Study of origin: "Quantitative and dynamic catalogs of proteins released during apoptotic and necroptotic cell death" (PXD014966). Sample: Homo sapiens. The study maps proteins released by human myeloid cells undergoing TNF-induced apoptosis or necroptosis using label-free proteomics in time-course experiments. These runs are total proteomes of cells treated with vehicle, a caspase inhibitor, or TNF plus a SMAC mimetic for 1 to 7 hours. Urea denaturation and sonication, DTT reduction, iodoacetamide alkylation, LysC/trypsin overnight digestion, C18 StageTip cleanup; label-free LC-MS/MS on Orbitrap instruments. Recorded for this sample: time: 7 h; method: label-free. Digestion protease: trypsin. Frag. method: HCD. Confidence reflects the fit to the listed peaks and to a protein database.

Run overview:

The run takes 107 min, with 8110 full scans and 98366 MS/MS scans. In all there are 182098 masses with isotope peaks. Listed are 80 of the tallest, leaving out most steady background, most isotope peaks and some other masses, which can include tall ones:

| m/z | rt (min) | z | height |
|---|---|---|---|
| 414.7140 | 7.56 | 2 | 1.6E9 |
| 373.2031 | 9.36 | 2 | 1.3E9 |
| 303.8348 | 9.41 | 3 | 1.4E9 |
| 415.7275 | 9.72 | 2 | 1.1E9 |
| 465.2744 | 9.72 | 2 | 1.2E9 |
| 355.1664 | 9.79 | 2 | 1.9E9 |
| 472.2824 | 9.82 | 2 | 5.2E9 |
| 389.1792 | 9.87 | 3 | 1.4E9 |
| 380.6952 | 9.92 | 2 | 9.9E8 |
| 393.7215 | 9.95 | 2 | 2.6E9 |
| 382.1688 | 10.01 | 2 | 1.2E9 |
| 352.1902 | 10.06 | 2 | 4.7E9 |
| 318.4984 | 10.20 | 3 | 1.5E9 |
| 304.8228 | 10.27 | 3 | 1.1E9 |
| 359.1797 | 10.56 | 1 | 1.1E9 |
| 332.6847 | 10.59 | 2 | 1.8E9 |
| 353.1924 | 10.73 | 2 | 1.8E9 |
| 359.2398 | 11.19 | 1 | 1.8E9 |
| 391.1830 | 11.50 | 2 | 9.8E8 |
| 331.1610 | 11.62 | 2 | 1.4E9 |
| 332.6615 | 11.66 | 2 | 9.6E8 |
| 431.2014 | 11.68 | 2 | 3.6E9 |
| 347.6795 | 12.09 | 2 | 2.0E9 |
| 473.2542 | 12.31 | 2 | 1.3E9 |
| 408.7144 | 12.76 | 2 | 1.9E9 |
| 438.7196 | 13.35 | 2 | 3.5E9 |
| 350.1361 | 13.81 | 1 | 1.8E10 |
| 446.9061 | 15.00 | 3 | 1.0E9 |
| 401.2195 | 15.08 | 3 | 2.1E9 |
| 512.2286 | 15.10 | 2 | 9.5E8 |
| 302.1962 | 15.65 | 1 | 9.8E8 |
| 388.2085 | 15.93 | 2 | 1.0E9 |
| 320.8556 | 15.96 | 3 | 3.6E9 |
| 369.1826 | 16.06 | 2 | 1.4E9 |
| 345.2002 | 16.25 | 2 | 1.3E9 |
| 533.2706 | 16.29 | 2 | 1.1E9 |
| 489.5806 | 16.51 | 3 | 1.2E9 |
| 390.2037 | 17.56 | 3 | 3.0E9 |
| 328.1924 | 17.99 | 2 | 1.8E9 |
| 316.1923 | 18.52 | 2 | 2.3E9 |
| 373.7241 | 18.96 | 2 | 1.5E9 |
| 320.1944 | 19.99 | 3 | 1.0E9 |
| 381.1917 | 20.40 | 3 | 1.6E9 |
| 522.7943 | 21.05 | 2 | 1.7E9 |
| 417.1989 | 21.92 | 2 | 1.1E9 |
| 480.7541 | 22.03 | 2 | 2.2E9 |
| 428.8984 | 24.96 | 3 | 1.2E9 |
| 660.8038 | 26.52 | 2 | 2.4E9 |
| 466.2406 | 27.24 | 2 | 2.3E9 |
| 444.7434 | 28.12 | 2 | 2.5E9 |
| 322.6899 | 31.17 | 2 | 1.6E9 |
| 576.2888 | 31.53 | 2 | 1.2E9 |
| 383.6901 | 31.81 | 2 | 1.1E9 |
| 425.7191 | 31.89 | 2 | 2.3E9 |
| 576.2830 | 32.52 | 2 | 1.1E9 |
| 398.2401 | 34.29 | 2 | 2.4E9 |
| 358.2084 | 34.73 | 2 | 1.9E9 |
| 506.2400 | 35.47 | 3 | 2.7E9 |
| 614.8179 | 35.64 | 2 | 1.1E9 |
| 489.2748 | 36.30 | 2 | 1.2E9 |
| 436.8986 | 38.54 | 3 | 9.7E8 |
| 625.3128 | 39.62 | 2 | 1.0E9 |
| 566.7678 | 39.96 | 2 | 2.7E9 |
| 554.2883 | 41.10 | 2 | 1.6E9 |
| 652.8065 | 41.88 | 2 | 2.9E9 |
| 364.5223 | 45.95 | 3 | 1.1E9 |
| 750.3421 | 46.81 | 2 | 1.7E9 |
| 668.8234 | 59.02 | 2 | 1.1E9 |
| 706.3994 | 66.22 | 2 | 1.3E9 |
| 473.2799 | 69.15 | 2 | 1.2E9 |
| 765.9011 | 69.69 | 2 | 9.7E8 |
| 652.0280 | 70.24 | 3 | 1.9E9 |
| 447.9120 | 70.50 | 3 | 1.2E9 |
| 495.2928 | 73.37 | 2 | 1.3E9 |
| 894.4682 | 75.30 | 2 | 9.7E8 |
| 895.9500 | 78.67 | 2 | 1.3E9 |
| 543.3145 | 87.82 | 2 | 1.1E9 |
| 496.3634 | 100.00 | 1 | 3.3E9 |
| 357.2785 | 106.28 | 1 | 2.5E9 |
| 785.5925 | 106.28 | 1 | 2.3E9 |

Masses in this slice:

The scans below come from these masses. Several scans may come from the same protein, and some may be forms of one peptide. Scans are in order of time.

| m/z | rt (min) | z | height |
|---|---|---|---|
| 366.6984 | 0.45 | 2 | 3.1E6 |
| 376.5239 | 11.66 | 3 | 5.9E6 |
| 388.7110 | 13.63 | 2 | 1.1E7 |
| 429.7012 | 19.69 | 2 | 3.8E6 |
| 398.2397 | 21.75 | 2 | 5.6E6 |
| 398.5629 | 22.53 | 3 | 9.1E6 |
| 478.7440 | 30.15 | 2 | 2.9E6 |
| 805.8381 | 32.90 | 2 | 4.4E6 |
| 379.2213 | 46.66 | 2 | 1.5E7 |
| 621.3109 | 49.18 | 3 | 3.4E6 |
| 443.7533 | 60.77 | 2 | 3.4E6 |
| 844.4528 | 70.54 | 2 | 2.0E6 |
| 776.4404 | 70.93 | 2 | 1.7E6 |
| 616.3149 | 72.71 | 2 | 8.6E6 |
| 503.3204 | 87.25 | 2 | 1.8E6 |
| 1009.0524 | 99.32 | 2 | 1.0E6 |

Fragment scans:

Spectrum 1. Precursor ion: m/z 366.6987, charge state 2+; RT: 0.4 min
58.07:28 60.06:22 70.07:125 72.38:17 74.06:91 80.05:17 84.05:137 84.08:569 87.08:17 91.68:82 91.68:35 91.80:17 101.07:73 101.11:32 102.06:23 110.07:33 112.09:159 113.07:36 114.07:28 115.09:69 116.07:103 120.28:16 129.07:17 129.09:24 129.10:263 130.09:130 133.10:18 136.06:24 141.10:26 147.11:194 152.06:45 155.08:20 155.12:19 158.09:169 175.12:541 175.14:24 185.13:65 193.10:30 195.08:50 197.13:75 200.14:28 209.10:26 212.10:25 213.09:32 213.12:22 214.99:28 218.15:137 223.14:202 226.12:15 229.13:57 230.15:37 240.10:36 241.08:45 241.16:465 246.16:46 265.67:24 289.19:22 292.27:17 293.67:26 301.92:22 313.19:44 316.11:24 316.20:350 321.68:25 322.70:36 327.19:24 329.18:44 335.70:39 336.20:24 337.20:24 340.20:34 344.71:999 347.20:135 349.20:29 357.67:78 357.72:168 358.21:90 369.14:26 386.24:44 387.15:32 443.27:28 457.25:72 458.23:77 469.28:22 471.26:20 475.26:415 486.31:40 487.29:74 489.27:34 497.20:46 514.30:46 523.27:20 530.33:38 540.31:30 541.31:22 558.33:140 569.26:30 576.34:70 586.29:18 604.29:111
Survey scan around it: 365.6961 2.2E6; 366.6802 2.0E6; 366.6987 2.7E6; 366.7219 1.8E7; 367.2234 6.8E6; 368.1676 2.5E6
Likeliest peptide: KDEAAAK - 0.75
From: Solute carrier family 2, facilitated glucose transporter member 5 (SLC2A5, P22732), if the peptide is right
Peak identities:
147.11	y1 +K
218.15	y2 +A
289.19	y3 +A
489.27	y5 +EA
604.29	y6 +D
586.29	b6
129.10	y1-H2O
130.09	y1-NH3
200.14	y2-H2O
471.26	y5-H2O
226.12	b2-H2O
569.26	b6-NH3
101.11	a1
84.05	immonium E-H2O
84.08	immonium K-NH3
102.06	immonium E

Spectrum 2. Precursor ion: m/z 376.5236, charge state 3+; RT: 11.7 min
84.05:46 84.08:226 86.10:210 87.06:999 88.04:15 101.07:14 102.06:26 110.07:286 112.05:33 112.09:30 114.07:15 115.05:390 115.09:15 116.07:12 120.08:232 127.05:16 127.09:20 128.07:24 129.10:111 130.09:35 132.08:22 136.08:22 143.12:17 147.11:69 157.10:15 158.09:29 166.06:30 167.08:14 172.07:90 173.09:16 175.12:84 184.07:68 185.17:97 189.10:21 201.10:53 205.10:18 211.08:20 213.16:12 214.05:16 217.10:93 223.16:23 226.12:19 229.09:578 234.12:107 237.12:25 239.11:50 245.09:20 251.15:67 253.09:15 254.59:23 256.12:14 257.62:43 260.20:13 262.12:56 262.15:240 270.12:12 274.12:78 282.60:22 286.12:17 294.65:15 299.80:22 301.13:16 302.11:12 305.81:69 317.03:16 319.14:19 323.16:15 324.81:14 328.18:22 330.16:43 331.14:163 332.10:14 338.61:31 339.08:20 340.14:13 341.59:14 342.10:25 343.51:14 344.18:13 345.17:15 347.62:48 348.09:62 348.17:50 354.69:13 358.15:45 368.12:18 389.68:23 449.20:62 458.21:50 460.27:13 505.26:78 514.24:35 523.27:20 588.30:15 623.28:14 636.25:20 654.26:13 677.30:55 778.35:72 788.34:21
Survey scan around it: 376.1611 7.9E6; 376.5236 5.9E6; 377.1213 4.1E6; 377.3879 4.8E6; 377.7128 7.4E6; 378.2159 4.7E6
Likeliest peptide: VLHTYHDSR - 0.99
From: Septin-6 (SEPTIN6, Q14141)
Peak identities:
175.12	y1 +R
262.15	y2 +S
514.24	y4 +HD
257.62	y4(2+)
677.30	y5 +Y
778.35	y6 +T
389.68	y6(2+)
458.21	y7(2+) +H
305.81	y7(3+)
213.16	b2 +VL
158.09	y1-NH3
449.20	y7-H2O(2+)
185.17	a2
86.10	immonium L/I
88.04	immonium D
110.07	immonium H
112.09	immonium R-NH3
136.08	immonium Y

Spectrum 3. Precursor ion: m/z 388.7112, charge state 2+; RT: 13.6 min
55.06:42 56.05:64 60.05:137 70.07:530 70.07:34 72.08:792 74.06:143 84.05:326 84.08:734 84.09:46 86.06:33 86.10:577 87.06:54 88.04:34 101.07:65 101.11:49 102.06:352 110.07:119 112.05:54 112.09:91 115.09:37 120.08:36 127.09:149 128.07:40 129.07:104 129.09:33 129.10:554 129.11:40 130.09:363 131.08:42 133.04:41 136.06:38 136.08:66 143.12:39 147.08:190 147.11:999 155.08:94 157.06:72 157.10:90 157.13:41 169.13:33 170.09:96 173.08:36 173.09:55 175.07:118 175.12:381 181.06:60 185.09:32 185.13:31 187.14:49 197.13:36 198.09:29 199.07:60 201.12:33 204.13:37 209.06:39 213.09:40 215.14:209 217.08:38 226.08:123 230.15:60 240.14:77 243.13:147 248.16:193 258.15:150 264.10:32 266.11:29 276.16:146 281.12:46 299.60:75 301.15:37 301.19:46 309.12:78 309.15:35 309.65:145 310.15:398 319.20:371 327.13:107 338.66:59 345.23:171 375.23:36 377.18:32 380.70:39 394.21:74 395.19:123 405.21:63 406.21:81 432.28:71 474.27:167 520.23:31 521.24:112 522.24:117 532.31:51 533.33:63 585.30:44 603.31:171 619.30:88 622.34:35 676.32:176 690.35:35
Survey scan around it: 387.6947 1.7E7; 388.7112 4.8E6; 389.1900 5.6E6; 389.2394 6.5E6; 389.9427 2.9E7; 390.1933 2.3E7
Likeliest peptide: ENTLATK - 0.95
From: RAS protein activator like-3 (RASAL3, Q86YV0) (or a close relative)
Peak identities:
147.11	y1 +K
248.16	y2 +T
319.20	y3 +A
432.28	y4 +L
533.33	y5 +T
129.10	y1-H2O
130.09	y1-NH3
230.15	y2-H2O
301.19	y3-H2O
226.08	b2-H2O
327.13	b3-H2O
102.06	a1
74.06	immonium T
84.05	immonium E-H2O
84.08	immonium K-NH3
86.10	immonium L/I
87.06	immonium N
101.11	immonium K

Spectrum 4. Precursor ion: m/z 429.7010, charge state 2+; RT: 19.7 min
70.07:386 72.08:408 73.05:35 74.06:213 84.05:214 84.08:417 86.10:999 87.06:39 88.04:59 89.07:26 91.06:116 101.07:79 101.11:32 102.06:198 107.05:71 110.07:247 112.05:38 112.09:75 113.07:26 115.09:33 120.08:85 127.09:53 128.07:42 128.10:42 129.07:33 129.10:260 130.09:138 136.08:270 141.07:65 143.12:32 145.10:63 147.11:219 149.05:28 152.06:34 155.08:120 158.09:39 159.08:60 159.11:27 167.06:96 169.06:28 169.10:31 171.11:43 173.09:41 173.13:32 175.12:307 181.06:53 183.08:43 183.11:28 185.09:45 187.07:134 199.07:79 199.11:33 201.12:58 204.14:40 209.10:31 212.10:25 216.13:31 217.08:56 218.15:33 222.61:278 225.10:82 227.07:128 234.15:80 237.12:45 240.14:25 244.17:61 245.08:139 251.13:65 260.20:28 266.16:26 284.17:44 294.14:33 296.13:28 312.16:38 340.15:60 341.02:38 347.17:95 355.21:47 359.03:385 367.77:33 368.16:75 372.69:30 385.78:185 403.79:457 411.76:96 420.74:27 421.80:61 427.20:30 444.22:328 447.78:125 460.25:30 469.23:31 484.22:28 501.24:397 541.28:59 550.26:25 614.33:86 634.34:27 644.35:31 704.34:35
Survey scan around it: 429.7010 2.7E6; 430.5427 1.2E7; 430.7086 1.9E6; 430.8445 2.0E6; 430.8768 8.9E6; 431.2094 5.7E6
Likeliest peptide: EDLGPGDR - 0.98
From: Solute carrier family 38 member 10 (SLC38A10, Q9HBR0)
Peak identities:
175.12	y1 +R
347.17	y3 +GD
444.22	y4 +P
222.61	y4(2+)
501.24	y5 +G
251.13	y5(2+)
614.33	y6 +L
245.08	b2 +ED
158.09	y1-NH3
427.20	y4-NH3
484.22	y5-NH3
227.07	b2-H2O
340.15	b3-H2O
102.06	a1
217.08	a2
212.10	int(GPG)
70.07	immonium P
84.05	immonium E-H2O
86.10	immonium L/I
88.04	immonium D
112.09	immonium R-NH3

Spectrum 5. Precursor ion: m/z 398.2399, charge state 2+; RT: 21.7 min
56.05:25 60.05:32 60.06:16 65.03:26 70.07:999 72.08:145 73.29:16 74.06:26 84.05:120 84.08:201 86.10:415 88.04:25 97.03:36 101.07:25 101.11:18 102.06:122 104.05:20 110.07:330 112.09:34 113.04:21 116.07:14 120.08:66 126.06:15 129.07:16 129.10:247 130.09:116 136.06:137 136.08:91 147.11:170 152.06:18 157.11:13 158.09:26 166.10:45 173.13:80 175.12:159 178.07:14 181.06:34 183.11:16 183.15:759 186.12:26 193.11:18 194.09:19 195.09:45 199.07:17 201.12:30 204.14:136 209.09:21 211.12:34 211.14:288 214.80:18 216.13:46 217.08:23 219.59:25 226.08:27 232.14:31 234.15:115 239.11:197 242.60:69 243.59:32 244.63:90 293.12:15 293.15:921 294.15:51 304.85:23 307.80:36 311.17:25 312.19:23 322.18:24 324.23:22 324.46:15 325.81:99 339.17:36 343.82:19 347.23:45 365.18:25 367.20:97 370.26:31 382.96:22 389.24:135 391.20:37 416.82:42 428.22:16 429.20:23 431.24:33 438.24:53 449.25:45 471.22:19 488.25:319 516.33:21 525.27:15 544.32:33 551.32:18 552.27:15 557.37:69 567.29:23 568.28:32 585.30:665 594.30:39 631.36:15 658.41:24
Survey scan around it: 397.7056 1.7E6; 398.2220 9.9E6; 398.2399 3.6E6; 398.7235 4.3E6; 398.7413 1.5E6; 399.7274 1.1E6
Likeliest peptide: HTPLISK - 0.98
From: RAS protein activator like-3 (RASAL3, Q86YV0) (or a close relative)
Peak identities:
147.11	y1 +K
234.15	y2 +S
347.23	y3 +I
557.37	y5 +PL
658.41	y6 +T
239.11	b2 +HT
449.25	b4 +PL
129.10	y1-H2O
130.09	y1-NH3
216.13	y2-H2O
431.24	b4-H2O
544.32	b5-H2O
631.36	b6-H2O
211.12	a2
389.24	precursor-H2O(2+)
312.19	int(TPL)
324.23	int(PLI)
60.05	immonium S
70.07	immonium P
74.06	immonium T
84.08	immonium K-NH3
86.10	immonium L/I
101.11	immonium K
110.07	immonium H

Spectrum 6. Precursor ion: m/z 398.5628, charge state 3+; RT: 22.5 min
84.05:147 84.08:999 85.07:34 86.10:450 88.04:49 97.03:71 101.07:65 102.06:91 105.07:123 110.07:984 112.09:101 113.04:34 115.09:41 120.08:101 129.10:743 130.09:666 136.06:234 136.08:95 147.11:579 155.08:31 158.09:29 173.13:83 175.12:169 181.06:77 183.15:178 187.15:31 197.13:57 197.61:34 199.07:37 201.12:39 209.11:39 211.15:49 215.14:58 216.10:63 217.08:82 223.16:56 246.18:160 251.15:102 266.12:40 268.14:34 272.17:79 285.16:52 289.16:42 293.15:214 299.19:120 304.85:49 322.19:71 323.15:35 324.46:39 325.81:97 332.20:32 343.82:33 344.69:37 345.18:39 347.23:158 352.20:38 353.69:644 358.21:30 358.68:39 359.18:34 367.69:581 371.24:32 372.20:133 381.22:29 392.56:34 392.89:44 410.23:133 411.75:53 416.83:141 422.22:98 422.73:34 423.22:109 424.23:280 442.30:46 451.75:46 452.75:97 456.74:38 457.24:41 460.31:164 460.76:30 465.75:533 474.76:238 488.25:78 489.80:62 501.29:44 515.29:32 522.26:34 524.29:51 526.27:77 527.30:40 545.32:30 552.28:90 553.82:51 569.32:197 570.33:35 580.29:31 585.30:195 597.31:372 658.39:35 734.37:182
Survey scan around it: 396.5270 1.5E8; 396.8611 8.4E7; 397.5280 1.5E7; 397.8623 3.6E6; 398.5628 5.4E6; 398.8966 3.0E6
Likeliest peptide: SQRPGAHLTVK - 0.99
From: Heterogeneous nuclear ribonucleoprotein A1 (HNRNPA1, P09651) (or a close relative)
Peak identities:
147.11	y1 +K
246.18	y2 +V
347.23	y3 +T
460.31	y4 +L
299.19	y5(2+) +H
411.75	y8(2+) +PGA
489.80	y9(2+) +R
553.82	y10(2+) +Q
216.10	b2 +SQ
372.20	b3 +R
526.27	b5 +PG
597.31	b6 +A
734.37	b7 +H
367.69	b7(2+)
424.23	b8(2+) +L
474.76	b9(2+) +T
524.29	b10(2+) +V
129.10	y1-H2O
130.09	y1-NH3
442.30	y4-H2O
199.07	b2-NH3
580.29	b6-NH3
358.68	b7-H2O(2+)
359.18	b7-NH3(2+)
465.75	b9-H2O(2+)
515.29	b10-H2O(2+)
569.32	a6
392.56	precursor-H2O(3+)
392.89	precursor-NH3(3+)
155.08	int(PG)
173.13	int(TV-CO)
187.15	int(LT-CO)
197.13	int(LT-H2O)
201.12	int(TV)
209.11	int(AH)
215.14	int(LT)
223.16	int(HL-CO)
251.15	int(HL)
266.12	int(GAH)
322.19	int(AHL)
352.20	int(HLT)
84.05	immonium Q-NH3
84.08	immonium K-NH3
86.10	immonium L/I
101.07	immonium Q
110.07	immonium H
112.09	immonium R-NH3

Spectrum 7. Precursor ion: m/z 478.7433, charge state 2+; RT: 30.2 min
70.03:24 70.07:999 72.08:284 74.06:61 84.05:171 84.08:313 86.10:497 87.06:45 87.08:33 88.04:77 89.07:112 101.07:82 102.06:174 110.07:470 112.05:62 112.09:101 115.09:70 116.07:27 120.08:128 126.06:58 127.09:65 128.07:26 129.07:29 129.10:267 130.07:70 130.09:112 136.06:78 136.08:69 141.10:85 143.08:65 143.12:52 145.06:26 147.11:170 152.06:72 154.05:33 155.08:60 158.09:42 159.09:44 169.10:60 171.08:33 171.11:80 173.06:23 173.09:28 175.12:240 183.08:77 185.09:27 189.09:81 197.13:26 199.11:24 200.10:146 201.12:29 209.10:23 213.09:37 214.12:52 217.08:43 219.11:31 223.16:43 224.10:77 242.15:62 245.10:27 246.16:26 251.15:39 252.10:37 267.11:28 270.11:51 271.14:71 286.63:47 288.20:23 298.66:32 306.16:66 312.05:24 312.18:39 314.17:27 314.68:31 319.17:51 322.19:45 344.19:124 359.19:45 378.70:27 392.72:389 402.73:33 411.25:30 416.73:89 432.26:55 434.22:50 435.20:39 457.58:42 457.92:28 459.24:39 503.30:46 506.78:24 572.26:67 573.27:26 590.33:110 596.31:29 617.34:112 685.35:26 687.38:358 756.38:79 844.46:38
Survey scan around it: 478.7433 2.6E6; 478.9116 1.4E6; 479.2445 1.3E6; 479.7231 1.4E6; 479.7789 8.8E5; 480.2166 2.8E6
Likeliest peptide: DGPPSALGSR - 0.99
From: RAS protein activator like-3 (RASAL3, Q86YV0)
Peak identities:
175.12	y1 +R
319.17	y3 +GS
432.26	y4 +L
503.30	y5 +A
590.33	y6 +S
687.38	y7 +P
344.19	y7(2+)
392.72	y8(2+) +P
173.06	b2 +DG
270.11	b3 +P
158.09	y1-NH3
252.10	b3-H2O
88.04	a1
145.06	a2
242.15	int(ALG)
70.07	immonium P
86.10	immonium L/I
112.09	immonium R-NH3

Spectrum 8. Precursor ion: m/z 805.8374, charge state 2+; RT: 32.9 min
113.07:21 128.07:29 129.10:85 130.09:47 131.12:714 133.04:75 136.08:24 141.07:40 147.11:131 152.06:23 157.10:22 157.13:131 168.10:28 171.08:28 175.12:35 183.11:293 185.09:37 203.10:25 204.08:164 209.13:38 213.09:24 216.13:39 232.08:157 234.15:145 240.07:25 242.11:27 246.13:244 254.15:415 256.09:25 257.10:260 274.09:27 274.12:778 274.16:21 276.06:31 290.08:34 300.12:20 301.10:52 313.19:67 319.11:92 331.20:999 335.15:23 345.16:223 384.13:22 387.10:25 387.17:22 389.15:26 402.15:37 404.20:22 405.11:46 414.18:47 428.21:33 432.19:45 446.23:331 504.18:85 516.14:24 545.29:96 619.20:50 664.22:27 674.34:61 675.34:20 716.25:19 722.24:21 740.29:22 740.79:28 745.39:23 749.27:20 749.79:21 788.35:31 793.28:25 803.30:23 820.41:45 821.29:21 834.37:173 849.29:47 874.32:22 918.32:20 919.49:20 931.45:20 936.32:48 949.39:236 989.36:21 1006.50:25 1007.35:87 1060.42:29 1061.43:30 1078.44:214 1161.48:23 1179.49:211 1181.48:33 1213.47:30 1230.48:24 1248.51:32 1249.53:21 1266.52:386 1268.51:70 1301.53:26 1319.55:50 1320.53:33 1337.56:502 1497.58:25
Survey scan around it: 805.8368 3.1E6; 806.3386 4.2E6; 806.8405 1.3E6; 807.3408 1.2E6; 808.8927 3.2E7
Likeliest peptide: LC(cam)ASTEDC(cam)EVDPSK - 0.99
From: RAS protein activator like-3 (RASAL3, Q86YV0)
Peak identities:
147.11	y1 +K
234.15	y2 +S
331.20	y3 +P
446.23	y4 +D
545.29	y5 +V
674.34	y6 +E
834.37	y7 +C(cam)
949.39	y8 +D
1078.44	y9 +E
1179.49	y10 +T
1266.52	y11 +S
1337.56	y12 +A
1497.58	y13 +C(cam)
274.12	b2 +LC(cam)
345.16	b3 +A
432.19	b4 +S
129.10	y1-H2O
130.09	y1-NH3
216.13	y2-H2O
313.19	y3-H2O
428.21	y4-H2O
1060.42	y9-H2O
1161.48	y10-H2O
1248.51	y11-H2O
1319.55	y12-H2O
1320.53	y12-NH3
740.29	y13-H2O(2+)
414.18	b4-H2O
246.13	a2
404.20	a4
157.10	int(PS-CO)
185.09	int(PS)
204.08	int(C(cam)A-CO)
213.09	int(DP)
232.08	int(C(cam)A)
276.06	int(DC(cam))
290.08	int(C(cam)E)
300.12	int(DPS)
301.10	int(C(cam)AS-H2O)
319.11	int(C(cam)AS)
387.10	int(EDC(cam)-H2O)
389.15	int(C(cam)EV)
405.11	int(EDC(cam))
504.18	int(DC(cam)EV)
133.04	immonium C(cam)
740.79	y13-H2O(2+) 13C
1061.43	y9-H2O 13C

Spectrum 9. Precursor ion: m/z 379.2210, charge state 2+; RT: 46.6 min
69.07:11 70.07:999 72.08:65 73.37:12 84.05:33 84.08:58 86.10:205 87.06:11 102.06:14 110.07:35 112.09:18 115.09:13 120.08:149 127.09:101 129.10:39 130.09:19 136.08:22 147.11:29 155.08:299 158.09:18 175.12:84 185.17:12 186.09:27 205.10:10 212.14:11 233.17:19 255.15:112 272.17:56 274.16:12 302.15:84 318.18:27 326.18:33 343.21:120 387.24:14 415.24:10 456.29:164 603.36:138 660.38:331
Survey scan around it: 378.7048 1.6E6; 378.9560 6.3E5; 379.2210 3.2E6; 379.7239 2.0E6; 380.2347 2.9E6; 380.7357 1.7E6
Likeliest peptide: PGFLAPR - 0.99
From: RAS protein activator like-3 (RASAL3, Q86YV0)
Peak identities:
175.12	y1 +R
272.17	y2 +P
343.21	y3 +A
456.29	y4 +L
603.36	y5 +F
660.38	y6 +G
155.08	b2 +PG
302.15	b3 +F
415.24	b4 +L
158.09	y1-NH3
255.15	y2-NH3
326.18	y3-NH3
127.09	a2
274.16	a3
387.24	a4
205.10	int(GF)
318.18	int(GFL)
70.07	immonium P
86.10	immonium L/I
112.09	immonium R-NH3
120.08	immonium F

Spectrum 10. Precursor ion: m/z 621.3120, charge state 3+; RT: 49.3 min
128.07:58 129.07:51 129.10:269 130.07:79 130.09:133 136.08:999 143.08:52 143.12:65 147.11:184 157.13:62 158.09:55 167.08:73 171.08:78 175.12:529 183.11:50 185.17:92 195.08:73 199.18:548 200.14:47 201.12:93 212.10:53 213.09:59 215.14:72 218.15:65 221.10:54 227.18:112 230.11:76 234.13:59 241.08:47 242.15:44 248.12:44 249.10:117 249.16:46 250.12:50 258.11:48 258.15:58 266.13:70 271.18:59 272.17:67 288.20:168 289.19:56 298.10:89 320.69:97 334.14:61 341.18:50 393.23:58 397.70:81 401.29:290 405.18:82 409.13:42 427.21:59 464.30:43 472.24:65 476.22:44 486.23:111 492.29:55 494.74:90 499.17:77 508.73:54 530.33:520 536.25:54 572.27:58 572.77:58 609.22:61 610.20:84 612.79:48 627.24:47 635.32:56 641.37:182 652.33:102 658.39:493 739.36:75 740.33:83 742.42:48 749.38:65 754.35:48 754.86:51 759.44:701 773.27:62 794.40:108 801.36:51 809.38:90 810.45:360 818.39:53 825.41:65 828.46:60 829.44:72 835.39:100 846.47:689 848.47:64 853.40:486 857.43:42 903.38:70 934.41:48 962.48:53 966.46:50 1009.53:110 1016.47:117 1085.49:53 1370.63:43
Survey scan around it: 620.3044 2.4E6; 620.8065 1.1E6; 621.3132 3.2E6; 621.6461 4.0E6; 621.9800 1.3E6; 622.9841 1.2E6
Likeliest peptide: IIQHC(cam)SNYSTQELLR - 0.99
From: Dynamin-1-like protein (DNM1L, O00429)
Peak identities:
175.12	y1 +R
288.20	y2 +L
401.29	y3 +L
530.33	y4 +E
658.39	y5 +Q
759.44	y6 +T
846.47	y7 +S
1009.53	y8 +Y
1370.63	y11 +C(cam)SN
754.35	y12(2+) +H
227.18	b2 +II
492.29	b4 +QH
652.33	b5 +C(cam)
739.36	b6 +S
853.40	b7 +N
427.21	b7(2+)
1016.47	b8 +Y
508.73	b8(2+)
158.09	y1-NH3
271.18	y2-NH3
641.37	y5-NH3
320.69	y5-H2O(2+)
742.42	y6-NH3
828.46	y7-H2O
829.44	y7-NH3
809.38	y13-H2O(2+)
835.39	b7-H2O
1085.49	b9-H2O
199.18	a2
464.30	a4
825.41	a7
212.10	int(TQ-H2O)
230.11	int(TQ)
242.15	int(IQ)
258.11	int(QE)
266.13	int(QH)
298.10	int(HC(cam))
499.17	int(HC(cam)SN)
136.08	immonium Y

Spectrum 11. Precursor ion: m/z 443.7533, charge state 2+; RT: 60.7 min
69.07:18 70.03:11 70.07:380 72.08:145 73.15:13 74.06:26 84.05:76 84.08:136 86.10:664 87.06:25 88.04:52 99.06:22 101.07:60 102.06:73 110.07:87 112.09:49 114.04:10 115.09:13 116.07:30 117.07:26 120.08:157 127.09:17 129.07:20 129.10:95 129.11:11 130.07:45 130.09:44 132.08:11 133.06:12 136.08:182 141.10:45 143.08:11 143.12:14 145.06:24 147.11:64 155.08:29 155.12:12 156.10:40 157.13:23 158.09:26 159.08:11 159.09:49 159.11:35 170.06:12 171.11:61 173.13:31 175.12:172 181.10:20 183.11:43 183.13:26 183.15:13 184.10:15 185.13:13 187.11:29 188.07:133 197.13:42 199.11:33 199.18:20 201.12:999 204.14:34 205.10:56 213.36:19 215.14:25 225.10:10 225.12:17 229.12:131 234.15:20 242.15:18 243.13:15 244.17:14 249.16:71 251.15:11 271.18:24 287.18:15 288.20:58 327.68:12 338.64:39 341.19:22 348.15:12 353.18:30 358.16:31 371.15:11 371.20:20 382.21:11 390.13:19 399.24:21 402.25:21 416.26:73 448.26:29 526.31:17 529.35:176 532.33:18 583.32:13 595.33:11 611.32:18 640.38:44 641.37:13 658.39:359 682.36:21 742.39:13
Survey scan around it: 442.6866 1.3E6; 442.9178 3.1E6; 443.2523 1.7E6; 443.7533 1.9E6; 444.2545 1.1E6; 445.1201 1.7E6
Likeliest peptide: DIELQIR - 0.70
From: Dynamin-1-like protein (DNM1L, O00429), if the peptide is right
Peak identities:
175.12	y1 +R
288.20	y2 +I
416.26	y3 +Q
529.35	y4 +L
658.39	y5 +E
229.12	b2 +DI
358.16	b3 +E
158.09	y1-NH3
271.18	y2-NH3
399.24	y3-NH3
640.38	y5-H2O
88.04	a1
201.12	a2
215.14	int(IE-CO)
225.12	int(IE-H2O)
242.15	int(LQ)
243.13	int(IE)
353.18	int(ELQ-H2O)
371.20	int(ELQ)
84.05	immonium E-H2O
86.10	immonium L/I
101.07	immonium Q
102.06	immonium E
112.09	immonium R-NH3
129.11	immonium R

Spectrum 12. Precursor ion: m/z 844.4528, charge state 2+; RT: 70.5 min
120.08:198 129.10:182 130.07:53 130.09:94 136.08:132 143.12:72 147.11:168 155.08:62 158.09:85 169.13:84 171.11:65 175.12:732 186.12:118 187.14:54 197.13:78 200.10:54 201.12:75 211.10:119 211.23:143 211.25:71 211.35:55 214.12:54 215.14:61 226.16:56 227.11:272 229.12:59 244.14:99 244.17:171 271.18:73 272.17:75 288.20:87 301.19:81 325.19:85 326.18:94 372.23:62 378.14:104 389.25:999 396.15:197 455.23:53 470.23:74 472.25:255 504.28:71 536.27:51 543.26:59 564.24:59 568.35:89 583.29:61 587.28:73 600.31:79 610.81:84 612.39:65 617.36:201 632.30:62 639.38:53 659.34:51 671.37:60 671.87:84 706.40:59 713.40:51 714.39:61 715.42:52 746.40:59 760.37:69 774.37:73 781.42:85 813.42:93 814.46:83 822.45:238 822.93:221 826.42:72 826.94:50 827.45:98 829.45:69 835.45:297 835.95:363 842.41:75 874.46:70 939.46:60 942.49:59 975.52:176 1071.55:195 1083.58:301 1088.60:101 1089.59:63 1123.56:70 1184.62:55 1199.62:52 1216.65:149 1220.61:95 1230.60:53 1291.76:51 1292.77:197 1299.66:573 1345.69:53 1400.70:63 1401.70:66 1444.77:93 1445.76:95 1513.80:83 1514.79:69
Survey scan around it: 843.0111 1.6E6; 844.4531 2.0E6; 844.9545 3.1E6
Likeliest peptide: SRVEQLTQELDTLR - 0.99
From: CCAAT/enhancer-binding protein epsilon (CEBPE, Q15744)
Peak identities:
175.12	y1 +R
288.20	y2 +L
389.25	y3 +T
504.28	y4 +D
617.36	y5 +L
746.40	y6 +E
874.46	y7 +Q
975.52	y8 +T
1088.60	y9 +L
1216.65	y10 +Q
1345.69	y11 +E
1444.77	y12 +V
244.14	b2 +SR
472.25	b4 +VE
600.31	b5 +Q
713.40	b6 +L
814.46	b7 +T
942.49	b8 +Q
1071.55	b9 +E
536.27	b9(2+)
1184.62	b10 +L
1299.66	b11 +D
1400.70	b12 +T
1513.80	b13 +L
158.09	y1-NH3
271.18	y2-NH3
372.23	y3-NH3
1199.62	y10-NH3
227.11	b2-NH3
326.18	b3-NH3
455.23	b4-NH3
583.29	b5-NH3
835.45	precursor-H2O(2+)
835.95	precursor-NH3(2+)
187.14	int(LT-CO)
197.13	int(LT-H2O)
201.12	int(VE-CO)
215.14	int(LT)
229.12	int(VE)
1401.70	b12 13C
1445.76	y12 13C

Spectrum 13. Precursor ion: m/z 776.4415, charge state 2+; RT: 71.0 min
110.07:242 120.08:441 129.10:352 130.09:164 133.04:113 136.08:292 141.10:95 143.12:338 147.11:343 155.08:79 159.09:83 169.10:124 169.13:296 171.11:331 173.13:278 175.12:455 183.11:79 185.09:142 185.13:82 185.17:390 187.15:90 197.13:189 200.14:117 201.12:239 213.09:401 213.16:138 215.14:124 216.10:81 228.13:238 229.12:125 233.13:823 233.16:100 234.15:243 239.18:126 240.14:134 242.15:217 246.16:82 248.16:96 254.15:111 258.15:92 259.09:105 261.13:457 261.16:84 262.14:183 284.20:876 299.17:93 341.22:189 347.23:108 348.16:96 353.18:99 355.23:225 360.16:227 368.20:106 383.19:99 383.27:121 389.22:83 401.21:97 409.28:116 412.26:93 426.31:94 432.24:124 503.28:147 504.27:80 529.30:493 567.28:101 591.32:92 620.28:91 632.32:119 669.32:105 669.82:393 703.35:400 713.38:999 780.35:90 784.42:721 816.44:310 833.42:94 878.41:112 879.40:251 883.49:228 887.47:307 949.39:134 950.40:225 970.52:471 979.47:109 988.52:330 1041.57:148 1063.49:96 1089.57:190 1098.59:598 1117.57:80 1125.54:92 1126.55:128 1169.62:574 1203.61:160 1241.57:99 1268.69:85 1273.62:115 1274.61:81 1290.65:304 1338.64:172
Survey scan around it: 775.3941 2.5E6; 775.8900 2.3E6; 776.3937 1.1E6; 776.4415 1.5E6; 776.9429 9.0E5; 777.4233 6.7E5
Likeliest peptide: GLLVAGASVAPSPAVDK - 0.99
From: Lysine-specific demethylase 5C (KDM5C, P41229)
Peak identities:
147.11	y1 +K
262.14	y2 +D
529.30	y5 +PAV
713.38	y7 +PS
784.42	y8 +A
883.49	y9 +V
970.52	y10 +S
1041.57	y11 +A
1098.59	y12 +G
1169.62	y13 +A
1268.69	y14 +V
171.11	b2 +GL
284.20	b3 +L
383.27	b4 +V
129.10	y1-H2O
130.09	y1-NH3
143.12	a2
216.10	int(GAS)
228.13	int(VAG)
240.14	int(ASV-H2O)
258.15	int(ASV)
299.17	int(VAGA)
341.22	int(LVAG)
353.18	int(APSP)
383.19	int(PAVD)
567.28	int(PSPAVD)

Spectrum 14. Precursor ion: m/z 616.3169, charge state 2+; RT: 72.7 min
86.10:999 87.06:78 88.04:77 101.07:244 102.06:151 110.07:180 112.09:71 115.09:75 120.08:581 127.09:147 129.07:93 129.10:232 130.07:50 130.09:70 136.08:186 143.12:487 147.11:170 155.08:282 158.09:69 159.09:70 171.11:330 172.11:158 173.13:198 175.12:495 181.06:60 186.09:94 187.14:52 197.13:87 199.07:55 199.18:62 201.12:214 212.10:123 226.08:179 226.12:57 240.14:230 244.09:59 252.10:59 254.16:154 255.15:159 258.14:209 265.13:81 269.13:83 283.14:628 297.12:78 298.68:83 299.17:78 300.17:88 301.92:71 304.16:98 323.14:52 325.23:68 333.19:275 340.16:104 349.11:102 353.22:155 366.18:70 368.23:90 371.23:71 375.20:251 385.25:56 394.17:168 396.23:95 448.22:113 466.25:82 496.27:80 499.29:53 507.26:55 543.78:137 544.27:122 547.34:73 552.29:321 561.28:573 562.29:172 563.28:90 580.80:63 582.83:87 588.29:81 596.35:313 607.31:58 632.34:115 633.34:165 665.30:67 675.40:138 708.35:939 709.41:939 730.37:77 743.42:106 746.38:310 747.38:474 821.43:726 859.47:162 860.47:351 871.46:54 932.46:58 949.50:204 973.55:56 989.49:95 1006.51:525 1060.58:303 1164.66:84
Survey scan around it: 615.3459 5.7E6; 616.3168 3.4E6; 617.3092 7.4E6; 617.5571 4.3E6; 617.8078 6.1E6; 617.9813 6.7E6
Likeliest peptide: AGPGQLFWAER - 0.99
From: RAS protein activator like-3 (RASAL3, Q86YV0)
Peak identities:
175.12	y1 +R
304.16	y2 +E
375.20	y3 +A
561.28	y4 +W
708.35	y5 +F
821.43	y6 +L
949.50	y7 +Q
1006.51	y8 +G
552.29	y9(2+) +P
580.80	y10(2+) +G
129.07	b2 +AG
226.12	b3 +P
283.14	b4 +G
158.09	y1-NH3
932.46	y7-NH3
466.25	y7-H2O(2+)
989.49	y8-NH3
543.78	y9-NH3(2+)
265.13	b4-H2O
394.17	b5-NH3
507.26	b6-NH3
101.07	a2
255.15	a4
607.31	precursor-H2O(2+)
127.09	int(GP-CO)
155.08	int(GP)
186.09	int(GQ)
212.10	int(GPG)
299.17	int(GQL)
340.16	int(GPGQ)
396.23	int(PGQL)
86.10	immonium L/I
102.06	immonium E
112.09	immonium R-NH3
120.08	immonium F
159.09	immonium W
Probable co-eluting peptide: AVSLINAIDTGR, 2+, precursor 615.35. Ions: b2 171.11, b3 258.14, y3 333.19, b4 371.23, y4 448.22, y6 632.34, y7 746.38, y8 859.47

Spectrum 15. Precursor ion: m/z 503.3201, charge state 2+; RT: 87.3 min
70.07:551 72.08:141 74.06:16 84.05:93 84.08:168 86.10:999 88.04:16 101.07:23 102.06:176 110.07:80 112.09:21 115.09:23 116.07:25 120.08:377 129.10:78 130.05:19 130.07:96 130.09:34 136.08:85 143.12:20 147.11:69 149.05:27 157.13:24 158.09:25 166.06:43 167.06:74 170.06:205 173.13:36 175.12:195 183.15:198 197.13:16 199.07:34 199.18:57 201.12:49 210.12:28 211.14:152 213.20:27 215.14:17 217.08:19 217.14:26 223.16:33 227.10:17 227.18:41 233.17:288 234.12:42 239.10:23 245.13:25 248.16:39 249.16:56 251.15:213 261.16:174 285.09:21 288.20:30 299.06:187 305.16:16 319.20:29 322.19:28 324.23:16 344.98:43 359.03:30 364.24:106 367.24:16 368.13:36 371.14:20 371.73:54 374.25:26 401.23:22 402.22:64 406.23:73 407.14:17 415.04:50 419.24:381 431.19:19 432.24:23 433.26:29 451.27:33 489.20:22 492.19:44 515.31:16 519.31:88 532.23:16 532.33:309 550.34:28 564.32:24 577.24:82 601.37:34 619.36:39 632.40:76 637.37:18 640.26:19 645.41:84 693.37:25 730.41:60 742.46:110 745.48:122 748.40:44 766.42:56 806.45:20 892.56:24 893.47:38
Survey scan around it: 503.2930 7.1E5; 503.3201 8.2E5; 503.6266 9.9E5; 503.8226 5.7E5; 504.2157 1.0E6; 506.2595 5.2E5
Likeliest peptide: LFLIISATK - 0.99
From: AP-5 complex subunit zeta-1 (AP5Z1, O43299)
Peak identities:
147.11	y1 +K
248.16	y2 +T
319.20	y3 +A
406.23	y4 +S
519.31	y5 +I
632.40	y6 +I
745.48	y7 +L
261.16	b2 +LF
374.25	b3 +L
129.10	y1-H2O
130.09	y1-NH3
233.17	a2
74.06	immonium T
84.08	immonium K-NH3
86.10	immonium L/I
120.08	immonium F

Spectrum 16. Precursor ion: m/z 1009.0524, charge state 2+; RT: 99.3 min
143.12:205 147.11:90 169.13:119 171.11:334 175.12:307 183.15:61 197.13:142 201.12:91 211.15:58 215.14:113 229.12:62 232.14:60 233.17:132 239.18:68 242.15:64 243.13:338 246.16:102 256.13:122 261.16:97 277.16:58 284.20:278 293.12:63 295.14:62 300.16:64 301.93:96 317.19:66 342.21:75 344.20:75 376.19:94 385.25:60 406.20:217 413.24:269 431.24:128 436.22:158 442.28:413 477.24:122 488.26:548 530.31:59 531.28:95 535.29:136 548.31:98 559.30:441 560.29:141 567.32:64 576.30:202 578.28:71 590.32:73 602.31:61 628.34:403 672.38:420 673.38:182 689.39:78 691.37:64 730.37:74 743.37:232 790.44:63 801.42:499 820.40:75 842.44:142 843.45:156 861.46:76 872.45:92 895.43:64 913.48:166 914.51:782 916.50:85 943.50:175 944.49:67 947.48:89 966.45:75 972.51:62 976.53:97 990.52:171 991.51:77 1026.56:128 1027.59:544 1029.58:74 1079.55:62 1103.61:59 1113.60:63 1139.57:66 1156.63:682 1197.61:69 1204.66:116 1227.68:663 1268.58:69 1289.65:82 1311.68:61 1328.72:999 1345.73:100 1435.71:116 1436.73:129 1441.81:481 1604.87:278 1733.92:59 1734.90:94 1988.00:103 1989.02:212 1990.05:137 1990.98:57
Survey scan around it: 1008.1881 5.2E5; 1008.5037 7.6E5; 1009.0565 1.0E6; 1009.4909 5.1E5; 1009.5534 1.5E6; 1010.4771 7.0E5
Likeliest peptide: AVLEYLTAEILELAGNAAR - 0.99
From: Core histone macro-H2A.1 (MACROH2A1, O75367) (or a close relative)
Peak identities:
175.12	y1 +R
246.16	y2 +A
317.19	y3 +A
431.24	y4 +N
488.26	y5 +G
559.30	y6 +A
672.38	y7 +L
801.42	y8 +E
914.51	y9 +L
1027.59	y10 +I
1156.63	y11 +E
1227.68	y12 +A
1328.72	y13 +T
1441.81	y14 +L
1604.87	y15 +Y
1733.92	y16 +E
171.11	b2 +AV
284.20	b3 +L
413.24	b4 +E
576.30	b5 +Y
689.39	b6 +L
790.44	b7 +T
990.52	b9 +AE
1103.61	b10 +I
1345.73	b12 +LE
972.51	b9-H2O
143.12	a2
385.25	a4
548.31	a5
197.13	int(LT-H2O)
215.14	int(LT)
242.15	int(LAG)
243.13	int(LE)
277.16	int(YL)
293.12	int(EY)
342.21	int(VLE)
406.20	int(LEY)

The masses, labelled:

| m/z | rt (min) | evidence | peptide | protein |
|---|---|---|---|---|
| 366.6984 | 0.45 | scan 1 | KDEAAAK (uncertain) | SLC2A5, if the peptide is right |
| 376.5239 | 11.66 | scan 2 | VLHTYHDSR | SEPTIN6 |
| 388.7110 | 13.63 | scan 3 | ENTLATK | RASAL3 (or a close relative) |
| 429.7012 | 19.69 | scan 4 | EDLGPGDR | SLC38A10 |
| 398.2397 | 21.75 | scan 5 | HTPLISK | RASAL3 (or a close relative) |
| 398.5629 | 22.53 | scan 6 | SQRPGAHLTVK | HNRNPA1 (or a close relative) |
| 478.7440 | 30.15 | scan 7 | DGPPSALGSR | RASAL3 |
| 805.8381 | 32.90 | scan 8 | LC(cam)ASTEDC(cam)EVDPSK | RASAL3 |
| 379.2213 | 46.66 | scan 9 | PGFLAPR | RASAL3 |
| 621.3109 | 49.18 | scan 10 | IIQHC(cam)SNYSTQELLR | DNM1L |
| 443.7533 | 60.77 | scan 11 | DIELQIR (uncertain) | DNM1L, if the peptide is right |
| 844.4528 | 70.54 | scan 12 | SRVEQLTQELDTLR | CEBPE |
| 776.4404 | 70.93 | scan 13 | GLLVAGASVAPSPAVDK | KDM5C |
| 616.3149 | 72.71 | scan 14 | AGPGQLFWAER | RASAL3 |
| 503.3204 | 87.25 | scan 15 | LFLIISATK | AP5Z1 |
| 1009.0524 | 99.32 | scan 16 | AVLEYLTAEILELAGNAAR | MACROH2A1 (or a close relative) |

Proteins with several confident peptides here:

- Scans 3, 5, 7, 8, 9 and 14: 6 peptides of RAS protein activator like-3 (RASAL3, Q86YV0). These scans cover residues 220-229, 344-354, 501-507, 532-545, 767-773 and 778-784 of its 1011 residues. 2 of the peptides could also come from a close relative.